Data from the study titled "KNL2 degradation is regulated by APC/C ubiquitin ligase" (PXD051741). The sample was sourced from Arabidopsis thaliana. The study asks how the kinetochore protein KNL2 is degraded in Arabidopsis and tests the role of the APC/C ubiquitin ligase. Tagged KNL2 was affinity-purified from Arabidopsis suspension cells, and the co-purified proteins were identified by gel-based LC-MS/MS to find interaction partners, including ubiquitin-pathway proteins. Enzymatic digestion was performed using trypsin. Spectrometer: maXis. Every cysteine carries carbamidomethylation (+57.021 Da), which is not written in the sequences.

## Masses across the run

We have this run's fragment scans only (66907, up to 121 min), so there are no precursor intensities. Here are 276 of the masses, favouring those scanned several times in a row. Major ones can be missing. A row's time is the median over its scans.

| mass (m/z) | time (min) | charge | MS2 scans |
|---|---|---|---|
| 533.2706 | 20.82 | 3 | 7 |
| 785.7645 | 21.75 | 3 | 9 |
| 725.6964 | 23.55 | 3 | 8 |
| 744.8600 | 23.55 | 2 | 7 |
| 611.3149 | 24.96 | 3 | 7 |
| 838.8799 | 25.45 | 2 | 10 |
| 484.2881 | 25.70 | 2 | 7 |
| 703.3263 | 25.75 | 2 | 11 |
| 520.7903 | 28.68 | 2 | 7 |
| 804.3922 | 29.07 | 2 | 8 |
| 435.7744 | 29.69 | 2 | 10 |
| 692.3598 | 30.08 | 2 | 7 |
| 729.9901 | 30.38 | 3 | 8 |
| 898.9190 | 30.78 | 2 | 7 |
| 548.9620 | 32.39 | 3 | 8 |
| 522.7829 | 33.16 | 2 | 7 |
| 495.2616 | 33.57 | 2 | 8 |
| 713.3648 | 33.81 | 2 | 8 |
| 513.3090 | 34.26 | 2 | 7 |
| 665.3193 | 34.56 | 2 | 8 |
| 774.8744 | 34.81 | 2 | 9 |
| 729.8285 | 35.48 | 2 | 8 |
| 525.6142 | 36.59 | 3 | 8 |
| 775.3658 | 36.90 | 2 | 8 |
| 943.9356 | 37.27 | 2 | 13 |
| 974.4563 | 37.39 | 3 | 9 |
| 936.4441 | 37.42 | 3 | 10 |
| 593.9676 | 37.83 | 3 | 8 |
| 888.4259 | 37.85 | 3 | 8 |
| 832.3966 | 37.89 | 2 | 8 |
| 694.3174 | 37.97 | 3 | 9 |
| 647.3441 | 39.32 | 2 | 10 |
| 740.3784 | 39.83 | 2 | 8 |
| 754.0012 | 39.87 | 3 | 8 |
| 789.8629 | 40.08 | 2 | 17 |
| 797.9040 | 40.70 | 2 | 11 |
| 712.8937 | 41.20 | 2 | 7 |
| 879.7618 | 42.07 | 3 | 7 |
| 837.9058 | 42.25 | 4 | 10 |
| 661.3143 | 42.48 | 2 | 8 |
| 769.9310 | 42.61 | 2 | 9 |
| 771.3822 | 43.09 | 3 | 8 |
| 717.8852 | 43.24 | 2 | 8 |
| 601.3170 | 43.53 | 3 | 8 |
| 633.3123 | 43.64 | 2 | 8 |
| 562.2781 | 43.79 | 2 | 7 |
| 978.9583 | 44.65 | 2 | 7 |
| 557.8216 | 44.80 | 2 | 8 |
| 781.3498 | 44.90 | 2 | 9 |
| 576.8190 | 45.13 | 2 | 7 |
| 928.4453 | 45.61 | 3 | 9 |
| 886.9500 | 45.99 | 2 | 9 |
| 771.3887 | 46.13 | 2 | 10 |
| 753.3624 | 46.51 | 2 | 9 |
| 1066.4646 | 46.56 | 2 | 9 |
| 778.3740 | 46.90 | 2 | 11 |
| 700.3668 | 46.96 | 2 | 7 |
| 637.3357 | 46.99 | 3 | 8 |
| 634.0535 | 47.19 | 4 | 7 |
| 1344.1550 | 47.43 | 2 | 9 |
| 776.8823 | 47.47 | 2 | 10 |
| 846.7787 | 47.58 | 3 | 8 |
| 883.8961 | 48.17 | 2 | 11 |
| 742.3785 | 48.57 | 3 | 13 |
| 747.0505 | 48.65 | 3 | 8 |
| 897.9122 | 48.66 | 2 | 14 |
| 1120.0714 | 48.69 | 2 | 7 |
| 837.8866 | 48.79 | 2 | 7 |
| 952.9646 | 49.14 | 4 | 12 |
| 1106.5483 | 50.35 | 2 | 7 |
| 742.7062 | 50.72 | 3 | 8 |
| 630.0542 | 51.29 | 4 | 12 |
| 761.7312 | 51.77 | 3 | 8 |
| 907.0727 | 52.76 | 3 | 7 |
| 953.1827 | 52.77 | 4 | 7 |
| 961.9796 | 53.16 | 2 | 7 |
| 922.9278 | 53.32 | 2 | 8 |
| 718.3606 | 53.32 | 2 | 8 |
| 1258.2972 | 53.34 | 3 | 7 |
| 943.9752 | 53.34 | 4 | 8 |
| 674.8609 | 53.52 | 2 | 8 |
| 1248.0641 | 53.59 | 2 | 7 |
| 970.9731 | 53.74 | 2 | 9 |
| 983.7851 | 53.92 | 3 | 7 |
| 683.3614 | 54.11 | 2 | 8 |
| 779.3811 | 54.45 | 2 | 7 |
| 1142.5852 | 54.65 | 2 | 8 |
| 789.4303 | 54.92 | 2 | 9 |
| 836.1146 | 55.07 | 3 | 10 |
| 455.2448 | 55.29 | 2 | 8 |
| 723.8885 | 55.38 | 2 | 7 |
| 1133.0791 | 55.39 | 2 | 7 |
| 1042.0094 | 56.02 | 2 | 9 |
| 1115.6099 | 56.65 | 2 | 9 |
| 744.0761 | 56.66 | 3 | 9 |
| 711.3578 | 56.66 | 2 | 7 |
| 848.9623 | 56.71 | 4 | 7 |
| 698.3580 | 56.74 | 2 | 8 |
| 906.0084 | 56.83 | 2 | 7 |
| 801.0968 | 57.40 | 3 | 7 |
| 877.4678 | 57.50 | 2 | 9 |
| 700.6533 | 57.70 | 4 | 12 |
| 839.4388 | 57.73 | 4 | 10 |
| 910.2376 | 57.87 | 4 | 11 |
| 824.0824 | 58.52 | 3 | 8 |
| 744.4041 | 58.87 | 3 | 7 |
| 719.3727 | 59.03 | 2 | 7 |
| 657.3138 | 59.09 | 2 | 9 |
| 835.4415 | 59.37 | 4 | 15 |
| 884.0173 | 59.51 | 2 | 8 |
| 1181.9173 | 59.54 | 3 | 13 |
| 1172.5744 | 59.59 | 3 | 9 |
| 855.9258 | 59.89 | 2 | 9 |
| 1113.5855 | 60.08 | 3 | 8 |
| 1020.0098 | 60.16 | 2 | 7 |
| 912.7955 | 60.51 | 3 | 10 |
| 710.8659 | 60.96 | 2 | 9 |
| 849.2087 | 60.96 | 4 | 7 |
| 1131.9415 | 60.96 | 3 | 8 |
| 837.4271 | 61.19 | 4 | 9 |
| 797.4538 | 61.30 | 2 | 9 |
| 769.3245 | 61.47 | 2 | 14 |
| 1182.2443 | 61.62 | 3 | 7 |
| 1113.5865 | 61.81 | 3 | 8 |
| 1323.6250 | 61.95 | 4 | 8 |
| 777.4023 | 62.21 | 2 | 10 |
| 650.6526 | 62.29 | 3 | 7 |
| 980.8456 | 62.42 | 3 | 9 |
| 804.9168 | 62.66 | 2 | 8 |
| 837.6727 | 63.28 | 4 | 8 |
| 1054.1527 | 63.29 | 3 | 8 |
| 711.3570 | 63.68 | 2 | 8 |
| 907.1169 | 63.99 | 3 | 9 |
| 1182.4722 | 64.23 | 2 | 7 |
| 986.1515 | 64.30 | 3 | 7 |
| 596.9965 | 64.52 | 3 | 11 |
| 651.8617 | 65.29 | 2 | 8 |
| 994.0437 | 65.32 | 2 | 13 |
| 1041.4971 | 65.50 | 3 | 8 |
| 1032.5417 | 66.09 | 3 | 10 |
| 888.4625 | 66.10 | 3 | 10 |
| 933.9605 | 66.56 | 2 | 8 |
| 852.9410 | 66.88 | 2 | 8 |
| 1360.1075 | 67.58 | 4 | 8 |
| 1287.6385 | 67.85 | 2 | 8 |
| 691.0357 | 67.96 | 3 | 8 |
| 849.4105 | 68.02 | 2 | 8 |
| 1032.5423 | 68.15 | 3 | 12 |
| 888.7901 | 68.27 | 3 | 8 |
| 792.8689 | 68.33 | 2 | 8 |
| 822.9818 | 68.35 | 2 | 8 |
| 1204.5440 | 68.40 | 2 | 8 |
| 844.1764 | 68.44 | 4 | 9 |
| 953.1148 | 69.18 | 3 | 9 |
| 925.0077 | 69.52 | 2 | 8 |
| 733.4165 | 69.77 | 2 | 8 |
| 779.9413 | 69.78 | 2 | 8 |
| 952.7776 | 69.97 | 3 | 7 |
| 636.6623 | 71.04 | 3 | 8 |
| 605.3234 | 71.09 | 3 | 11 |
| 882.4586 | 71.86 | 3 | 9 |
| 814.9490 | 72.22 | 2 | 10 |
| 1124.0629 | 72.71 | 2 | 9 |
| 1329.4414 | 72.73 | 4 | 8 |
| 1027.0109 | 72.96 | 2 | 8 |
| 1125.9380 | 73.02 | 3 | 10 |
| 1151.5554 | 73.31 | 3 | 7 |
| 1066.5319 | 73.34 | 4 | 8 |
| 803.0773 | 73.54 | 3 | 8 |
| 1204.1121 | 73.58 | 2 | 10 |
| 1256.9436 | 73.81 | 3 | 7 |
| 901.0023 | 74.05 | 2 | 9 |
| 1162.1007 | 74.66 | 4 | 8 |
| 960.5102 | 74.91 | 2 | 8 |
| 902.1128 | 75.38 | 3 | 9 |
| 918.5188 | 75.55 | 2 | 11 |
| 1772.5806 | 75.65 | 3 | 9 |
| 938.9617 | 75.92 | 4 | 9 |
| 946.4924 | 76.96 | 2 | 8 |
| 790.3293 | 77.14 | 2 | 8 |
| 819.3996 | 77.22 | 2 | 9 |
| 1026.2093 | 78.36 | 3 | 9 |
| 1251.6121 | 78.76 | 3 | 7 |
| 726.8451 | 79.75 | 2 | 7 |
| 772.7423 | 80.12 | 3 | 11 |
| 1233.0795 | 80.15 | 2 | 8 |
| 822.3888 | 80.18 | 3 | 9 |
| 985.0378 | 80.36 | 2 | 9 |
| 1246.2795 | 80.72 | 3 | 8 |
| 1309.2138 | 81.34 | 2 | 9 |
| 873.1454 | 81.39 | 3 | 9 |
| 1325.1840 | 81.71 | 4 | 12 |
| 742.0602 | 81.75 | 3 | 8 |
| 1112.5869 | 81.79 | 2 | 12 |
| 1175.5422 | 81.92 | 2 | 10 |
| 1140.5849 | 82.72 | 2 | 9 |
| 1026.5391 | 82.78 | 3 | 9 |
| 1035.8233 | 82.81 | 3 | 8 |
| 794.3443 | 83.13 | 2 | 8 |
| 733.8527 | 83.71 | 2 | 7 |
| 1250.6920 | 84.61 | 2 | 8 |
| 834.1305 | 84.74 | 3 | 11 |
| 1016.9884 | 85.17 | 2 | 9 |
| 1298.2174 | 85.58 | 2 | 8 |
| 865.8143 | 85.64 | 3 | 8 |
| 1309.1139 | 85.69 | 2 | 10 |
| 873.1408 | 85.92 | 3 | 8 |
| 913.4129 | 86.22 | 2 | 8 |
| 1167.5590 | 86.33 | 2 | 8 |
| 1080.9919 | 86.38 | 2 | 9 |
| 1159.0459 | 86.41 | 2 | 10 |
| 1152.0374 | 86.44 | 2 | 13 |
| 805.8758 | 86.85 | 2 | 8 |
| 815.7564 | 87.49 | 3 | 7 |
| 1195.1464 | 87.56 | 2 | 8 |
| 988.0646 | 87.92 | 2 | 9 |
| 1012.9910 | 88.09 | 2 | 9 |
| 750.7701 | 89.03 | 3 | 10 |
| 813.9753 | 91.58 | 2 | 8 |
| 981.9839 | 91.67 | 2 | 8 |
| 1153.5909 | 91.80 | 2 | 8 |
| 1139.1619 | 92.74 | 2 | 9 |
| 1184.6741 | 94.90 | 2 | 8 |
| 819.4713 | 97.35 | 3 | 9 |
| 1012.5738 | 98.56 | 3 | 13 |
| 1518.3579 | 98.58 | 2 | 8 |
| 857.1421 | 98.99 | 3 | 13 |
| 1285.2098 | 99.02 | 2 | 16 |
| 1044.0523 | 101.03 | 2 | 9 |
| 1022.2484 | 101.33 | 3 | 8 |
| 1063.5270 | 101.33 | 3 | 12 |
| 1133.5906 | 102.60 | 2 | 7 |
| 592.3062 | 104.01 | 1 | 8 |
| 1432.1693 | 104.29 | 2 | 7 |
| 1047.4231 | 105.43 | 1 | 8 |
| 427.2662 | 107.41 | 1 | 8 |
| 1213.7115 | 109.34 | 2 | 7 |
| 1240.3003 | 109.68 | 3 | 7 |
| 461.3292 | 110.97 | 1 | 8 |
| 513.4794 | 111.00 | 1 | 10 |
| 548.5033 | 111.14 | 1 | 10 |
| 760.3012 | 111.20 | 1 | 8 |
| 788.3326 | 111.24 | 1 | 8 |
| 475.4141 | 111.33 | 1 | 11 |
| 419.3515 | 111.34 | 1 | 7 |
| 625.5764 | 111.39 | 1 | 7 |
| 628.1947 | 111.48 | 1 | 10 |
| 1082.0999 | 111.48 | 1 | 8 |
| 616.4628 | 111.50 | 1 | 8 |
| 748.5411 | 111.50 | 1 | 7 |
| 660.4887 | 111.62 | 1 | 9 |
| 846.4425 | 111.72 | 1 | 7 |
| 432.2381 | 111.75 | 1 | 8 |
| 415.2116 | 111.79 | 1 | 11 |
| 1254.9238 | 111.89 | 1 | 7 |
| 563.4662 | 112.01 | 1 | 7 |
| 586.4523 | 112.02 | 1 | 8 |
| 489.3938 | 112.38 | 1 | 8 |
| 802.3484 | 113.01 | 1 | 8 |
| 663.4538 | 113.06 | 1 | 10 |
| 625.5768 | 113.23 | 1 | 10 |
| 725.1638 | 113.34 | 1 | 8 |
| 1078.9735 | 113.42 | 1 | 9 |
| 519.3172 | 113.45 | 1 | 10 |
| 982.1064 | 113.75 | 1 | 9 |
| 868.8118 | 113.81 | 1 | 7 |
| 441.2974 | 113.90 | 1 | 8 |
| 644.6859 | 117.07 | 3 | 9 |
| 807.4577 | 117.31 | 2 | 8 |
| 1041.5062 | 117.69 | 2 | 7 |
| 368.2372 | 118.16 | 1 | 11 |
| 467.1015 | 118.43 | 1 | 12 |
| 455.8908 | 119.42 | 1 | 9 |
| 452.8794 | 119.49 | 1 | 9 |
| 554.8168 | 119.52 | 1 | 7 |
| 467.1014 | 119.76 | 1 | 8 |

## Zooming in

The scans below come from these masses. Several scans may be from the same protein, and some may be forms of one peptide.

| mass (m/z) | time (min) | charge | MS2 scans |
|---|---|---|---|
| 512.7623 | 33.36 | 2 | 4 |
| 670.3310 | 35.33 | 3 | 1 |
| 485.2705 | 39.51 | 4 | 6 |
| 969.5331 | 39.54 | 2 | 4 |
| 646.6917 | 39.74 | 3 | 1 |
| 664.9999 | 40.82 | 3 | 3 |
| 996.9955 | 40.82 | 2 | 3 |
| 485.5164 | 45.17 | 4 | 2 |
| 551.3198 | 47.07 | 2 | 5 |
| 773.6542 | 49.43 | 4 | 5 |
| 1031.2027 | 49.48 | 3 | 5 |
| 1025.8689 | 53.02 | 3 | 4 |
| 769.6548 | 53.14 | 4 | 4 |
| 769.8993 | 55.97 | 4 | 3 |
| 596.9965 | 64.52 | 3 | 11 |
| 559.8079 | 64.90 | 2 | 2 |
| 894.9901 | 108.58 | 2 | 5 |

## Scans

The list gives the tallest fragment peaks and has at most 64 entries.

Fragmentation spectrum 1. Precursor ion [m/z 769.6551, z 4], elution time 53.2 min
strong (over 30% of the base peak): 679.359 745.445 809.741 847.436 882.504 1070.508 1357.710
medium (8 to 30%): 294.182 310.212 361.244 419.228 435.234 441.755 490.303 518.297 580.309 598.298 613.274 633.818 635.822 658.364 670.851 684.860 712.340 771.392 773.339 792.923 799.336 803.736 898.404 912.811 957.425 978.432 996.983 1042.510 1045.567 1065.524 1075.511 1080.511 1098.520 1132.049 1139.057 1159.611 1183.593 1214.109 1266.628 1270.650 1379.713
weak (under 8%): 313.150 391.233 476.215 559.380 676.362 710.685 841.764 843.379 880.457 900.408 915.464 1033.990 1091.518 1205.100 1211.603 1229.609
Proposed peptide: EPIPVLPTVHYNMGGIPTNYHGEVVTIK
Reliability: secure, 99%
Peaks accounted for:
- 310.212: int(IPV)
- 313.150: int(PTN)
- 361.244: y3
- 419.228: b4-18
- 435.234: int(PTVH)
- 441.755: y8^2+
- 476.215: int(PTNY)
- 518.297: b5-18
- 559.380: y5
- 580.309: y10^2+
- 598.298: int(PTVHY)
- 613.274: int(PTNYH)
- 670.851: y12-17^2+
- 679.359: y12^2+
- 684.860: y25^4+
- 710.685: y19^3+
- 712.340: int(PTVHYN)
- 745.445: y7
- 792.923: y15^2+
- 809.741: y22^3+
- 847.436: y23^3+
- 880.457: y24^3+
- 882.504: y8
- 912.811: y25^3+
- 915.464: y17^2+
- 1045.567: y9
- 1065.524: y19^2+
- 1159.611: y10
- 1205.100: y22-18^2+
- 1214.109: y22^2+
- 1270.650: y23^2+
- 1357.710: y12

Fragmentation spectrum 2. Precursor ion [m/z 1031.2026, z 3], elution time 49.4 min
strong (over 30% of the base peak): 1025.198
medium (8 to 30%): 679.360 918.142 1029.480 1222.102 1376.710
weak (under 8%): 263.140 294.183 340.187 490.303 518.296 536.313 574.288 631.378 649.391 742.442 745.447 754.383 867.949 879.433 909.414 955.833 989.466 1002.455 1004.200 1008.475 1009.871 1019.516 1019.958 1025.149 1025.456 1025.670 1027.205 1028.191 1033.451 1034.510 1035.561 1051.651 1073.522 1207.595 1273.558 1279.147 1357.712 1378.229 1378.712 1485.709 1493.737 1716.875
Against scan 1, the neutral mass is about 15.99 Da heavier. The peaks in common include scan 1's y7, y12 and y12^2+. Shifted by that mass, divided by the ion's charge: scan 1's y19^2+ to 1073.522, y22^2+ to 1222.102, y25^3+ to 918.142.
Proposed peptide: EPIPVLPTVHYNM(+15.99)GGIPTNYHGEVVTIK
Reliability: probable, 90%
Peaks accounted for:
- 340.187: b3
- 518.296: b5-18
- 536.313: b5
- 631.378: b6-18
- 649.391: b6
- 679.360: y12^2+
- 745.447: y7
- 754.383: b13^2+
- 867.949: b16^2+
- 918.142: y25^3+
- 955.833: y26^3+
- 1009.871: parent-64^3+
- 1025.198: parent-18^3+
- 1073.522: y19^2+
- 1222.102: y22^2+
- 1357.712: y12
- 1376.710: y25^2+
- 1716.875: b16-18

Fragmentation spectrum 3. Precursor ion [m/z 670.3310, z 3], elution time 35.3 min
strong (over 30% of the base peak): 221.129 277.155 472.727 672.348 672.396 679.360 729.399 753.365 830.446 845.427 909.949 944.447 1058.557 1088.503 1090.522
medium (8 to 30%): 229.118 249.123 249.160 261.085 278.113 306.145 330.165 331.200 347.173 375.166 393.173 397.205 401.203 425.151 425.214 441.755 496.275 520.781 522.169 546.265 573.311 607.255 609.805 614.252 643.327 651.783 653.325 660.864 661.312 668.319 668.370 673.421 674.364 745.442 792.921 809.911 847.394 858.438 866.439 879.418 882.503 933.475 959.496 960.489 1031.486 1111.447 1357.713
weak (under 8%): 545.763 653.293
Relative to scan 2, this peptide measures about 1082.61 Da lighter. Shared peaks include scan 2's y7, y12 and y12^2+.
Proposed peptide: YNM(+15.99)GGIPTNYHGEVVTIK
Reliability: probable, 85%
Peaks accounted for:
- 261.085: b2-17
- 278.113: b2
- 425.151: b3
- 441.755: y8^2+
- 522.169: b5-17
- 679.360: y12^2+
- 745.442: y7
- 792.921: y15^2+
- 866.439: y16^2+
- 882.503: y8
- 1357.713: y12

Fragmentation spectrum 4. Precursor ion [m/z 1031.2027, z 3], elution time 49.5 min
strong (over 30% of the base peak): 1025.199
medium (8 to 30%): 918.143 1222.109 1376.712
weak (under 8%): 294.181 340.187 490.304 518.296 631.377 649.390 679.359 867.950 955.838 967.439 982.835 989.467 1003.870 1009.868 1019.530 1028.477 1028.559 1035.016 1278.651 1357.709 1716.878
The same precursor as scan 2 and at about the same time. The peaks in common include scan 2's b6, b16^2+, y12, y12^2+, y22^2+, y25^2+, y25^3+ and y26^3+.
Proposed peptide: EPIPVLPTVHYNM(+15.99)GGIPTNYHGEVVTIK
Reliability: uncertain, 60%
Peaks accounted for:
- 340.187: b3
- 518.296: b5-18
- 631.377: b6-18
- 649.390: b6
- 679.359: y12^2+
- 867.950: b16^2+
- 918.143: y25^3+
- 955.838: y26^3+
- 1009.868: parent-64^3+
- 1025.199: parent-18^3+
- 1222.109: y22^2+
- 1278.651: y23^2+
- 1357.709: y12
- 1376.712: y25^2+
- 1716.878: b16-18

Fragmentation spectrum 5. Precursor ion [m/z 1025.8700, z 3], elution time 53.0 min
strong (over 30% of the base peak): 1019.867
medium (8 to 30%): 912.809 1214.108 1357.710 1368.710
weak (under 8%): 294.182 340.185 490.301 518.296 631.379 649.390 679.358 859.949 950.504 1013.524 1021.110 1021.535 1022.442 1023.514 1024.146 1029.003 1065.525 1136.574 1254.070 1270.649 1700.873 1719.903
The same neutral mass as scan 1, in a different charge state and at about the same time. Recurring here: scan 1's y12, y12^2+, y19^2+, y22^2+, y23^2+ and y25^3+.
Proposed peptide: EPIPVLPTVHYNMGGIPTNYHGEVVTIK
Reliability: uncertain, 60%
Peaks accounted for:
- 340.185: b3
- 518.296: b5-18
- 631.379: b6-18
- 649.390: b6
- 679.358: y12^2+
- 859.949: b16^2+
- 912.809: y25^3+
- 950.504: y26^3+
- 1019.867: parent-18^3+
- 1065.525: y19^2+
- 1214.108: y22^2+
- 1270.649: y23^2+
- 1357.710: y12
- 1368.710: y25^2+
- 1700.873: b16-18

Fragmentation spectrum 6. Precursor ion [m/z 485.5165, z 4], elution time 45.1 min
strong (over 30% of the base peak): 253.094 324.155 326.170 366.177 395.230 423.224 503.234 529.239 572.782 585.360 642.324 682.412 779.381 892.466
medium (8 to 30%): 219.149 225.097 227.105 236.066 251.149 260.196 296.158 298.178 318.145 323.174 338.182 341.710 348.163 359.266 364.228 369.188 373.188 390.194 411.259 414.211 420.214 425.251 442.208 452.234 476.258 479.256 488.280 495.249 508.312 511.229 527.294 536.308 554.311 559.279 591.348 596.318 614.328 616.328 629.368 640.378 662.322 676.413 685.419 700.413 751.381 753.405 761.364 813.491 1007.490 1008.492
Proposed peptide: DHIYLHLN(+0.98)HLPPEVLK
Reliability: probable, 95%
Peaks accounted for:
- 225.097: a2
- 251.149: int(HI)
- 253.094: b2
- 260.196: y2
- 324.155: int(PPE)
- 326.170: int(PEV)
- 338.182: a3
- 341.710: y6^2+
- 348.163: b3-18
- 359.266: y3
- 366.177: b3
- 390.194: b6^2+
- 414.211: int(HIY)
- 423.224: int(PPEV)
- 452.234: b11^3+
- 495.249: b8-18^2+
- 503.234: int(HLN(+0.98)H)
- 511.229: b4-18
- 527.294: int(HIYL)
- 529.239: b4
- 536.308: int(PPEVL)
- 572.782: b9^2+
- 585.360: y5
- 614.328: a5
- 642.324: b5
- 682.412: y6
- 761.364: b6-18
- 779.381: b6
- 892.466: b7
- 1007.490: b8
- 1008.492: b8 isotope

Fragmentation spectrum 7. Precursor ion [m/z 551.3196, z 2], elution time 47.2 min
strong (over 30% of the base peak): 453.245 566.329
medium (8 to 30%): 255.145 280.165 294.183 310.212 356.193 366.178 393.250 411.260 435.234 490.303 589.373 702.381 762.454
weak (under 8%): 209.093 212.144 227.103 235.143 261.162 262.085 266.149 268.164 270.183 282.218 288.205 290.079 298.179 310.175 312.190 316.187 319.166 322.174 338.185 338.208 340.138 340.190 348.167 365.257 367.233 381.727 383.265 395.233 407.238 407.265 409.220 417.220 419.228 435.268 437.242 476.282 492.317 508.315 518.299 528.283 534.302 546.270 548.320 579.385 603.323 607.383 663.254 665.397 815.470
Proposed peptide: EPIPVLPTVH
Reliability: secure, 99%
Peaks accounted for:
- 209.093: b2-18
- 227.103: b2
- 255.145: y2
- 310.212: int(IPV)
- 312.190: a3
- 322.174: b3-18
- 338.185: y3-18
- 340.190: b3
- 356.193: y3
- 381.727: y7^2+
- 407.265: int(PIPV)
- 411.260: int(VLPT)
- 419.228: b4-18
- 435.234: y4-18
- 437.242: b4
- 453.245: y4
- 508.315: int(PVLPT)
- 518.299: b5-18
- 548.320: y5-18
- 566.329: y5
- 607.383: int(PVLPTV)
- 665.397: y6
- 762.454: y7

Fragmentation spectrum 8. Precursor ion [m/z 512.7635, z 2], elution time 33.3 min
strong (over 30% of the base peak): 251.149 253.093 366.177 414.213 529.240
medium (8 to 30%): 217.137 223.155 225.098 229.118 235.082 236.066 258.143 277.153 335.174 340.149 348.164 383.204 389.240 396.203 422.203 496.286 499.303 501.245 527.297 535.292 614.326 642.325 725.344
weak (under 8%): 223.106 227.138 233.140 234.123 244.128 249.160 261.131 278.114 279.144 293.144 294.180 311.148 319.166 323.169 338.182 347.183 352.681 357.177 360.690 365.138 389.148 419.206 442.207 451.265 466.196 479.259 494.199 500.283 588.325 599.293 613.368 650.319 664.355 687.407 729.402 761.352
Relative to scan 6, the neutral mass is about 914.52 Da lighter. The peaks in common include that scan's b2, b3, b4 and b5.
Proposed peptide: DHIYLHLN
Reliability: probable, 90%
Peaks accounted for:
- 223.155: int(HI-28)
- 225.098: a2
- 229.118: y2-17
- 235.082: b2-18
- 249.160: int(IY-28)
- 251.149: int(HI)
- 253.093: b2
- 277.153: int(IY)
- 338.182: a3
- 348.164: b3-18
- 366.177: b3
- 383.204: y3
- 414.213: int(HIY)
- 479.259: y4-17
- 496.286: y4
- 501.245: a4
- 527.297: int(HIYL)
- 529.240: b4
- 614.326: a5
- 642.325: b5

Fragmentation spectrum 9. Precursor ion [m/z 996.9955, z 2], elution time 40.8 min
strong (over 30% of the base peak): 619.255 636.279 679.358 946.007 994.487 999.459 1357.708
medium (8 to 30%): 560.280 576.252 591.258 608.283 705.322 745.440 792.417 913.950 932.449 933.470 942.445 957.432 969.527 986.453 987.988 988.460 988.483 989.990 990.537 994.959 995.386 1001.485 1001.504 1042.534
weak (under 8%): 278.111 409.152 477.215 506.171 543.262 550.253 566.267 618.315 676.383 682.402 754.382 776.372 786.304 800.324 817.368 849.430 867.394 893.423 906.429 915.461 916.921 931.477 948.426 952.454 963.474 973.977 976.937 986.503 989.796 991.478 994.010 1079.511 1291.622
Relative to scan 3, this peptide measures about 15.99 Da lighter. Shared peaks include scan 3's b2, y7, y12 and y12^2+. Shifted by that mass: that scan's b3 to 409.152.
Proposed peptide: YNMGGIPTNYHGEVVTIK
Reliability: favoured, 80%
Peaks accounted for:
- 278.111: b2
- 409.152: b3
- 506.171: b5-17
- 608.283: a6
- 619.255: b6-17
- 636.279: b6
- 679.358: y12^2+
- 745.440: y7
- 849.430: y16-18^2+
- 867.394: b16^2+
- 915.461: y17^2+
- 948.426: b9
- 987.988: parent-18^2+
- 988.483: parent-17^2+
- 1357.708: y12

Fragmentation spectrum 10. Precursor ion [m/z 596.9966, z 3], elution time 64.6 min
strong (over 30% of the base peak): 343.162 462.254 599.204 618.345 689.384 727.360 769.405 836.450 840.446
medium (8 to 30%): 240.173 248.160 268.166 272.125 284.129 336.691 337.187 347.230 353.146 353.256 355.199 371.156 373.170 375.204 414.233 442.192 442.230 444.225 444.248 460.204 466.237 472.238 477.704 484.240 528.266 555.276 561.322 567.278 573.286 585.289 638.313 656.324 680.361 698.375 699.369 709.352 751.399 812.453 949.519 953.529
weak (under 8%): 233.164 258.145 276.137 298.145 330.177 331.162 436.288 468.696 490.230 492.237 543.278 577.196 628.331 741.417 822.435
Proposed peptide: LPGISETAAIFAGVDVTK
Reliability: secure, 99%
Peaks accounted for:
- 240.173: a3
- 248.160: y2
- 258.145: int(GIS)
- 268.166: b3
- 272.125: int(GVD)
- 276.137: int(FAG)
- 343.162: int(AGVD)
- 347.230: y3
- 355.199: int(PGIS)
- 373.170: int(ETAA)
- 375.204: int(FAGV)
- 444.248: y4-18
- 462.254: y4
- 484.240: int(PGISE)
- 561.322: y5
- 585.289: int(PGISET)
- 618.345: y6
- 680.361: b7-18
- 689.384: y7
- 698.375: b7
- 741.417: a8
- 751.399: b8-18
- 769.405: b8
- 812.453: a9
- 822.435: b9-18
- 836.450: y8
- 840.446: b9
- 953.529: b10

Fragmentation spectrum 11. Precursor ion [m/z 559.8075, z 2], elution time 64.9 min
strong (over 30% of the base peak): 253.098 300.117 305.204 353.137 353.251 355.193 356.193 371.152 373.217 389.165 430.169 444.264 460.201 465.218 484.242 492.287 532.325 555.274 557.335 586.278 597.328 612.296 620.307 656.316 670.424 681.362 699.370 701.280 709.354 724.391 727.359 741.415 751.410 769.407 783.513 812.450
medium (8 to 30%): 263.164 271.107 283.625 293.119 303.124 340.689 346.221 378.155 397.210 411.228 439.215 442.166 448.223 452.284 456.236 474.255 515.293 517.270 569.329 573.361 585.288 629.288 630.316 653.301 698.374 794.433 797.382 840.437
Relative to scan 10, this peptide measures about 670.37 Da lighter. Recurring here: that scan's b7, b8 and b9.
Proposed peptide: LPGISETAAIF
Reliability: uncertain, 60%
Peaks accounted for:
- 569.329: a6
- 597.328: b6
- 698.374: b7
- 741.415: a8
- 751.410: b8-18
- 769.407: b8
- 812.450: a9
- 840.437: b9

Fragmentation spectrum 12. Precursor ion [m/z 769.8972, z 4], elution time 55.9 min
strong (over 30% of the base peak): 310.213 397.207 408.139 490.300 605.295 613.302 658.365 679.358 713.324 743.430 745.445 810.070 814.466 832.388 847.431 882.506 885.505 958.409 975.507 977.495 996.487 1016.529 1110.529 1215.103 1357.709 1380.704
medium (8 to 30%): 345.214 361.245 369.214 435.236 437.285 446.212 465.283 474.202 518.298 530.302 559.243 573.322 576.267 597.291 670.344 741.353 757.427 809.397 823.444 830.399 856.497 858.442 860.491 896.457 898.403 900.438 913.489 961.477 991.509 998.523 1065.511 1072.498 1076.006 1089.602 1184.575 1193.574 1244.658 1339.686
Against scan 1, this peptide measures about 0.97 Da heavier. The peaks in common include scan 1's y3, y7, y8, y12 and y12^2+. Shifted by that mass, divided by the ion's charge: that scan's y22^3+ to 810.070.
Proposed peptide: EPIPVLPTVHYN(+0.98)MGGIPTNYHGEVVTIK
Reliability: favoured, 70%
Could also be: EPIPVLPTVHYNMGGIPTNYHGEVVTIK selected as M+1 [outside chance, 10%]
The extra dalton could be deamidation or an isotope peak.
Peaks accounted for, taking the likeliest candidate:
- 310.213: int(IPV)
- 361.245: y3
- 369.214: int(GIPT)
- 435.236: int(PTVH)
- 518.298: b5-18
- 679.358: y12^2+
- 713.324: int(PTVHYN(+0.98))
- 745.445: y7
- 810.070: y22^3+
- 858.442: y16^2+
- 882.506: y8
- 977.495: b27^3+
- 1357.709: y12

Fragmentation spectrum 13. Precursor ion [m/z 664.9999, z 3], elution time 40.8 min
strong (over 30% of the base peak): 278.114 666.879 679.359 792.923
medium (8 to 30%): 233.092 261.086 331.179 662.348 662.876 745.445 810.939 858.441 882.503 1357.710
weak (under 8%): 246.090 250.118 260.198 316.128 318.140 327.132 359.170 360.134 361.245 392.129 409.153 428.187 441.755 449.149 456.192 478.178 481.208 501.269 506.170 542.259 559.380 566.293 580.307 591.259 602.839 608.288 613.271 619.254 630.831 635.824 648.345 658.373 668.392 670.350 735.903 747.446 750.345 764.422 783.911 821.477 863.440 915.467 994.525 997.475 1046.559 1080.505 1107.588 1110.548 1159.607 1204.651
Relative to scan 3, this peptide measures about 15.99 Da lighter. Shared peaks include scan 3's b2, y7, y8, y8^2+, y12, y12^2+ and y15^2+. Moved by the same mass, divided by the ion's charge: scan 3's b3 to 409.153, y16^2+ to 858.441.
Proposed peptide: YNMGGIPTNYHGEVVTIK
Reliability: secure, 99%
Peaks accounted for:
- 246.090: int(NM)
- 250.118: a2
- 260.198: y2
- 261.086: b2-17
- 278.114: b2
- 360.134: int(NMGG)
- 361.245: y3
- 392.129: b3-17
- 409.153: b3
- 441.755: y8^2+
- 449.149: b4-17
- 506.170: b5-17
- 559.380: y5
- 580.307: y10^2+
- 613.271: int(PTNYH)
- 619.254: b6-17
- 630.831: y11^2+
- 670.350: y12-18^2+
- 679.359: y12^2+
- 735.903: y13^2+
- 745.445: y7
- 783.911: y15-18^2+
- 792.923: y15^2+
- 858.441: y16^2+
- 882.503: y8
- 915.467: y17^2+
- 1159.607: y10
- 1357.710: y12

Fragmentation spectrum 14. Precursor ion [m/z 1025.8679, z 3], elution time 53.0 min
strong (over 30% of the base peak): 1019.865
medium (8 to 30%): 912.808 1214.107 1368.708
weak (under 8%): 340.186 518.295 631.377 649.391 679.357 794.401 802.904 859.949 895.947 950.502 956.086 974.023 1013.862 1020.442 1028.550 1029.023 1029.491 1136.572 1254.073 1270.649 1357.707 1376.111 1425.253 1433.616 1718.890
Same neutral mass as scan 1, at another charge and at about the same time. The peaks in common include scan 1's y12, y12^2+, y22^2+, y23^2+ and y25^3+.
Proposed peptide: EPIPVLPTVHYNMGGIPTNYHGEVVTIK
Reliability: uncertain, 60%
Peaks accounted for:
- 340.186: b3
- 518.295: b5-18
- 631.377: b6-18
- 649.391: b6
- 679.357: y12^2+
- 794.401: b15-18^2+
- 859.949: b16^2+
- 912.808: y25^3+
- 950.502: y26^3+
- 1019.865: parent-18^3+
- 1214.107: y22^2+
- 1270.649: y23^2+
- 1357.707: y12
- 1368.708: y25^2+
- 1425.253: y26^2+
- 1718.890: b16

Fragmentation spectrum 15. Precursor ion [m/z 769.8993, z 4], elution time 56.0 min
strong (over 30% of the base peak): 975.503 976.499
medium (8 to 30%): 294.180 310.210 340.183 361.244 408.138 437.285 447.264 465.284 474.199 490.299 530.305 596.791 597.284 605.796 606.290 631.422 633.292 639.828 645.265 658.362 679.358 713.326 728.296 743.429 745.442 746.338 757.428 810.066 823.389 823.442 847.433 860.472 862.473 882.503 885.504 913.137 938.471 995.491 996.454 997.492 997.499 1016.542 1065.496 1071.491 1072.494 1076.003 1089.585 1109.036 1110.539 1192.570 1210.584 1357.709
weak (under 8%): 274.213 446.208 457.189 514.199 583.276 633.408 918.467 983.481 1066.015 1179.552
Compared with scan 1, this peptide measures about 0.98 Da heavier. Recurring here: scan 1's y3, y7, y8, y12 and y12^2+. Moved by the same mass, divided by the ion's charge: that scan's y19^2+ to 1066.015, y22^3+ to 810.066, y25^3+ to 913.137.
Proposed peptide: EPIPVLPTVHYN(+0.98)MGGIPTNYHGEVVTIK
Reliability: favoured, 80%
Peaks accounted for:
- 340.183: b3
- 361.244: y3
- 679.358: y12^2+
- 745.442: y7
- 810.066: y22^3+
- 882.503: y8
- 913.137: y25^3+
- 997.492: y18^2+
- 1066.015: y19^2+
- 1357.709: y12

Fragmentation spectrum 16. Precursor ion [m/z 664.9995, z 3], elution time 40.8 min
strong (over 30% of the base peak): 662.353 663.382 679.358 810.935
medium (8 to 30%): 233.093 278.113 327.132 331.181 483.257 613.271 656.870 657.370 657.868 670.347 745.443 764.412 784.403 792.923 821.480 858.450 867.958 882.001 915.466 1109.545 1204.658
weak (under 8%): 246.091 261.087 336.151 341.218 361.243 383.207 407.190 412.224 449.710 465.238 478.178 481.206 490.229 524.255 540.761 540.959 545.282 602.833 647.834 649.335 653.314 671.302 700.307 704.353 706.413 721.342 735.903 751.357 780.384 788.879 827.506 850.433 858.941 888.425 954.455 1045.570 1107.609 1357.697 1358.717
The same precursor as scan 13 and at about the same time. The peaks in common include that scan's y3, y7, y12, y12^2+, y13^2+, y15^2+, y16^2+ and y17^2+.
Proposed peptide: YNMGGIPTNYHGEVVTIK
Reliability: secure, 99%
Peaks accounted for:
- 246.091: int(MGG)
- 261.087: b2-17
- 278.113: b2
- 361.243: y3
- 613.271: int(PTNYH)
- 670.347: y12-18^2+
- 679.358: y12^2+
- 735.903: y13^2+
- 745.443: y7
- 764.412: y14^2+
- 784.403: y15-17^2+
- 792.923: y15^2+
- 858.450: y16^2+
- 915.466: y17^2+
- 1045.570: y9
- 1357.697: y12

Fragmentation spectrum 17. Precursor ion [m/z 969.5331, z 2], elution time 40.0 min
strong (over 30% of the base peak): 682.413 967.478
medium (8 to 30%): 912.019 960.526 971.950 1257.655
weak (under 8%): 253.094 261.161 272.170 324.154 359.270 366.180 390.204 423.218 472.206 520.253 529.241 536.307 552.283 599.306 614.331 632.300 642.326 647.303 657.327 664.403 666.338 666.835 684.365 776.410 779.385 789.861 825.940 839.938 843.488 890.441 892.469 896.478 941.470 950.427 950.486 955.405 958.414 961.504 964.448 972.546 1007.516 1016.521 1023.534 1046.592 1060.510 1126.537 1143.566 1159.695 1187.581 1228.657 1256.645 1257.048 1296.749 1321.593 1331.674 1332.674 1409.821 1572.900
Relative to scan 6, the neutral mass is about 0.99 Da lighter. Shared peaks include that scan's b2, b3, b4, b5, b6, b7, y3 and y6.
Proposed peptide: DHIYLHLNHLPPEVLK
Reliability: secure, 99%
Peaks accounted for:
- 253.094: b2
- 324.154: int(PPE)
- 359.270: y3
- 366.180: b3
- 529.241: b4
- 536.307: int(PPEVL)
- 614.331: a5
- 642.326: b5
- 664.403: y6-18
- 682.413: y6
- 779.385: b6
- 839.938: b14^2+
- 843.488: y14^2+
- 892.469: b7
- 896.478: b15^2+
- 912.019: y15^2+
- 960.526: parent-18^2+
- 1046.592: y9
- 1126.537: b9-17
- 1143.566: b9
- 1159.695: y10
- 1228.657: a10
- 1256.645: b10
- 1257.655: b10 isotope
- 1296.749: y11
- 1409.821: y12
- 1572.900: y13

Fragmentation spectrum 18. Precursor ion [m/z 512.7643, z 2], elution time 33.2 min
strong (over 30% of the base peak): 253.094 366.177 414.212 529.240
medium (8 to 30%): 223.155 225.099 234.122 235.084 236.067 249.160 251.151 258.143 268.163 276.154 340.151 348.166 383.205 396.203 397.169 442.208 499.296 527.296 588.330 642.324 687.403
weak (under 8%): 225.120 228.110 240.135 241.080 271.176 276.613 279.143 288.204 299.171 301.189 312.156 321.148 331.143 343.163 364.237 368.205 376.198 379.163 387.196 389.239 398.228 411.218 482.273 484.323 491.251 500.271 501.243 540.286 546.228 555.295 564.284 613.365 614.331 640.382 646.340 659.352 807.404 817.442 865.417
The same precursor as scan 8 and at about the same time. The peaks in common include that scan's b2, b3, b4, b5 and y3.
Proposed peptide: DHIYLHLN
Reliability: probable, 85%
Peaks accounted for:
- 223.155: int(HI-28)
- 225.099: a2
- 235.084: b2-18
- 240.135: y4-17^2+
- 251.151: int(HI)
- 253.094: b2
- 348.166: b3-18
- 364.237: int(LHL)
- 366.177: b3
- 383.205: y3
- 414.212: int(HIY)
- 501.243: a4
- 527.296: int(HIYL)
- 529.240: b4
- 614.331: a5
- 642.324: b5
- 659.352: y5

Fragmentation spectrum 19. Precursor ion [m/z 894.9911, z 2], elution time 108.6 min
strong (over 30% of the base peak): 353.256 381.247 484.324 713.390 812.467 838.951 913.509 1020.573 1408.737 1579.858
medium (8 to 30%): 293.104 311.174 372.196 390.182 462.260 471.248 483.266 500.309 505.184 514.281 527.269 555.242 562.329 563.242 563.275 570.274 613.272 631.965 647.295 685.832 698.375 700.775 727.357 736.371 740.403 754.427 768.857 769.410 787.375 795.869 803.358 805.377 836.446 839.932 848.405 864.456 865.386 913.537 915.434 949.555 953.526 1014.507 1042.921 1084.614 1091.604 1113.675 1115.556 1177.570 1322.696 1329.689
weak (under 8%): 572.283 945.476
The same neutral mass as scan 10, at another charge, but 44 min later. Recurring here: that scan's b7, b8, b10, y4 and y8.
Proposed peptide: LPGISETAAIFAGVDVTK
Reliability: probable, 90%
Peaks accounted for:
- 353.256: a4
- 381.247: b4
- 462.260: y4
- 698.375: b7
- 769.410: b8
- 836.446: y8
- 953.526: b10
- 1020.573: y10
- 1091.604: y11
- 1408.737: y14

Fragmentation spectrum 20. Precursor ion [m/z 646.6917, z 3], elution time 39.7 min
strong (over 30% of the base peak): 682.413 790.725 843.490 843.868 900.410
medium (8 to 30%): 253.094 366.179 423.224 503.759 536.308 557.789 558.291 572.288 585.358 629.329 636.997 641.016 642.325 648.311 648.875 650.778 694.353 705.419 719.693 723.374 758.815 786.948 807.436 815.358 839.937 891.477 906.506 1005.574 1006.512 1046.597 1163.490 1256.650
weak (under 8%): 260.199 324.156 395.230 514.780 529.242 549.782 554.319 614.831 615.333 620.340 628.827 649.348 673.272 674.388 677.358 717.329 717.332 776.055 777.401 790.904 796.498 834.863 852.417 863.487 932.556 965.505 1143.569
The same neutral mass as scan 17, in a different charge state and at about the same time. Recurring here: that scan's b4, b5, b9, b10, b14^2+, y6, y9 and y14^2+.
Proposed peptide: DHIYLHLNHLPPEVLK
Reliability: secure, 99%
Peaks accounted for:
- 253.094: b2
- 260.199: y2
- 324.156: int(PPE)
- 366.179: b3
- 423.224: int(PPEV)
- 503.759: b8^2+
- 529.242: b4
- 536.308: int(PPEVL)
- 572.288: b9^2+
- 585.358: y5
- 628.827: b10^2+
- 641.016: parent-17^3+
- 642.325: b5
- 648.875: y11^2+
- 677.358: b11^2+
- 682.413: y6
- 705.419: y12^2+
- 786.948: y13^2+
- 839.937: b14^2+
- 843.490: y14^2+
- 932.556: y8
- 1006.512: b8
- 1046.597: y9
- 1143.569: b9
- 1256.650: b10
Probably mixed in: EGTVVLQYEVR (2+, m/z 646.85): y5 694.353, y6 807.436, y7 906.506, y8 1005.574

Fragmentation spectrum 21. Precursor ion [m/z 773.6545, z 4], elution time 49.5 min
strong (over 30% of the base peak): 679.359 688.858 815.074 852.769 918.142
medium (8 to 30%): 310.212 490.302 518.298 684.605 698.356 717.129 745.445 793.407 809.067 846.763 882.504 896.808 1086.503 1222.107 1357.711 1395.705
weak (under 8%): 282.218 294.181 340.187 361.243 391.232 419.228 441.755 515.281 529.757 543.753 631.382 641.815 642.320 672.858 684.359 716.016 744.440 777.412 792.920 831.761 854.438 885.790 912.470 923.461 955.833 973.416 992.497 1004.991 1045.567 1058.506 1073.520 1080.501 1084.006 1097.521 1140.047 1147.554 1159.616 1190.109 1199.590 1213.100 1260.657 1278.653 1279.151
The same neutral mass as scan 2, at another charge and at about the same time. The peaks in common include that scan's b3, y7, y12, y12^2+, y19^2+, y22^2+, y25^3+ and y26^3+.
Proposed peptide: EPIPVLPTVHYNM(+15.99)GGIPTNYHGEVVTIK
Reliability: secure, 99%
Peaks accounted for:
- 310.212: int(IPV)
- 340.187: b3
- 361.243: y3
- 419.228: b4-18
- 441.755: y8^2+
- 518.298: b5-18
- 631.382: b6-18
- 679.359: y12^2+
- 688.858: y25^4+
- 716.016: y19^3+
- 717.129: y26^4+
- 745.445: y7
- 792.920: y15^2+
- 815.074: y22^3+
- 852.769: y23^3+
- 882.504: y8
- 885.790: y24^3+
- 918.142: y25^3+
- 923.461: y17^2+
- 955.833: y26^3+
- 1004.991: y18^2+
- 1045.567: y9
- 1073.520: y19^2+
- 1159.616: y10
- 1190.109: y22-64^2+
- 1213.100: y22-18^2+
- 1222.107: y22^2+
- 1260.657: y11
- 1278.653: y23^2+
- 1279.151: y23^2+ isotope
- 1357.711: y12

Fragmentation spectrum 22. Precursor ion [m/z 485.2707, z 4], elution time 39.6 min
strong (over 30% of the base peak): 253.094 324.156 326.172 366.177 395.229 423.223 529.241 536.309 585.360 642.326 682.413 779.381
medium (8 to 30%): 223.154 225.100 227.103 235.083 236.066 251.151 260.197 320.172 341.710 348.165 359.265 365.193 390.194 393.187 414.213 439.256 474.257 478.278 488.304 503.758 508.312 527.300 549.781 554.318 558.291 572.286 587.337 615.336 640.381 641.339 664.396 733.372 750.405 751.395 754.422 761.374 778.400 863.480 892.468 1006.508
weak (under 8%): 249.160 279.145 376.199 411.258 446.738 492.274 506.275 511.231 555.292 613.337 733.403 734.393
The same neutral mass as scan 20, at another charge and at about the same time. Recurring here: that scan's b4, b5, b8, b8^2+, b9^2+, y2, y5 and y6.
Proposed peptide: DHIYLHLNHLPPEVLK
Reliability: secure, 99%
Peaks accounted for:
- 223.154: int(HI-28)
- 225.100: a2
- 227.103: int(PE)
- 235.083: b2-18
- 251.151: int(HI)
- 253.094: b2
- 260.197: y2
- 324.156: int(PPE)
- 326.172: int(PEV)
- 341.710: y6^2+
- 348.165: b3-18
- 359.265: y3
- 365.193: int(HLN)
- 366.177: b3
- 390.194: b6^2+
- 414.213: int(HIY)
- 423.223: int(PPEV)
- 439.256: int(PEVL)
- 446.738: b7^2+
- 478.278: int(LHLN)
- 488.304: y4
- 503.758: b8^2+
- 511.231: b4-18
- 527.300: int(HIYL)
- 529.241: b4
- 536.309: int(PPEVL)
- 572.286: b9^2+
- 585.360: y5
- 642.326: b5
- 664.396: y6-18
- 682.413: y6
- 761.374: b6-18
- 779.381: b6
- 892.468: b7
- 1006.508: b8

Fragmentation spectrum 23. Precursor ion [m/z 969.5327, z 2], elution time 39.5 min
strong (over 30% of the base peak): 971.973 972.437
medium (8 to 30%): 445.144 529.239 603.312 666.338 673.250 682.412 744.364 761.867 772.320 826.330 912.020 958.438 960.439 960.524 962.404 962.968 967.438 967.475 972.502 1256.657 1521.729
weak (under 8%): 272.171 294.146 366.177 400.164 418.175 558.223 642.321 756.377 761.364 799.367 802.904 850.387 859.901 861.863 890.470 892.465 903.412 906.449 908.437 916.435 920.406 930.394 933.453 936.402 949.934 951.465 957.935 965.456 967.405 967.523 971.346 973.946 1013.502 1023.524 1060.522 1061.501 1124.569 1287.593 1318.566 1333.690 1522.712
The same precursor as scan 17. Recurring here: that scan's b3, b4, b5, b7, b10, y6 and y15^2+.
Proposed peptide: DHIYLHLNHLPPEVLK
Reliability: probable, 90%
Peaks accounted for:
- 366.177: b3
- 529.239: b4
- 642.321: b5
- 682.412: y6
- 761.364: b6-18
- 892.465: b7
- 912.020: y15^2+
- 960.524: parent-18^2+
- 1256.657: b10

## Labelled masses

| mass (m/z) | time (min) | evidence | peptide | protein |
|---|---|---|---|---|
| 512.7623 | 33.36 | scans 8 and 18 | DHIYLHLN | SDH1-1 |
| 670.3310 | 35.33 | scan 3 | YNM(+15.99)GGIPTNYHGEVVTIK | SDH1-1 |
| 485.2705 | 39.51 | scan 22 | DHIYLHLNHLPPEVLK | SDH1-1 |
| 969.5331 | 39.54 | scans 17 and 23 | DHIYLHLNHLPPEVLK | SDH1-1 |
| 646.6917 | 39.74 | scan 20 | DHIYLHLNHLPPEVLK | SDH1-1 |
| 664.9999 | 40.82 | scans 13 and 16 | YNMGGIPTNYHGEVVTIK | SDH1-1 |
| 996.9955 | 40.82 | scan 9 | YNMGGIPTNYHGEVVTIK (uncertain) | SDH1-1, if the peptide is right |
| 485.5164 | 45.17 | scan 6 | DHIYLHLN(+0.98)HLPPEVLK | SDH1-1 |
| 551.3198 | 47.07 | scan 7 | EPIPVLPTVH | SDH1-1 (or a close relative) |
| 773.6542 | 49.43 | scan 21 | EPIPVLPTVHYNM(+15.99)GGIPTNYHGEVVTIK | SDH1-1 |
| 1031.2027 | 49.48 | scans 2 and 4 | EPIPVLPTVHYNM(+15.99)GGIPTNYHGEVVTIK | SDH1-1 |
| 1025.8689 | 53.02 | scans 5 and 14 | EPIPVLPTVHYNMGGIPTNYHGEVVTIK (uncertain) | SDH1-1, if the peptide is right |
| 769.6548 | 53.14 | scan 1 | EPIPVLPTVHYNMGGIPTNYHGEVVTIK | SDH1-1 |
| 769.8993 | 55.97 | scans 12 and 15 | EPIPVLPTVHYN(+0.98)MGGIPTNYHGEVVTIK (uncertain) | SDH1-1, if the peptide is right |
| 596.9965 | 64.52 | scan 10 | LPGISETAAIFAGVDVTK | SDH1-1 |
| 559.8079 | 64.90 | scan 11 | LPGISETAAIF (uncertain) | SDH1-1 (or a close relative), if the peptide is right |
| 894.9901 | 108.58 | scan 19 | LPGISETAAIFAGVDVTK | SDH1-1 |

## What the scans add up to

- Scans 1, 2, 3, 6, 7, 8, 10, 13, 16, 17, 18, 19, 20, 21, 22 and 23: 6 peptides of Succinate dehydrogenase [ubiquinone] flavoprotein subunit 1, mitochondrial (SDH1-1, O82663). These scans cover residues 351-366 and 369-414 of its 634 residues. 1 of the peptides could also come from a close relative. Scans 4, 5, 9, 11, 12, 14 and 15 may belong here too.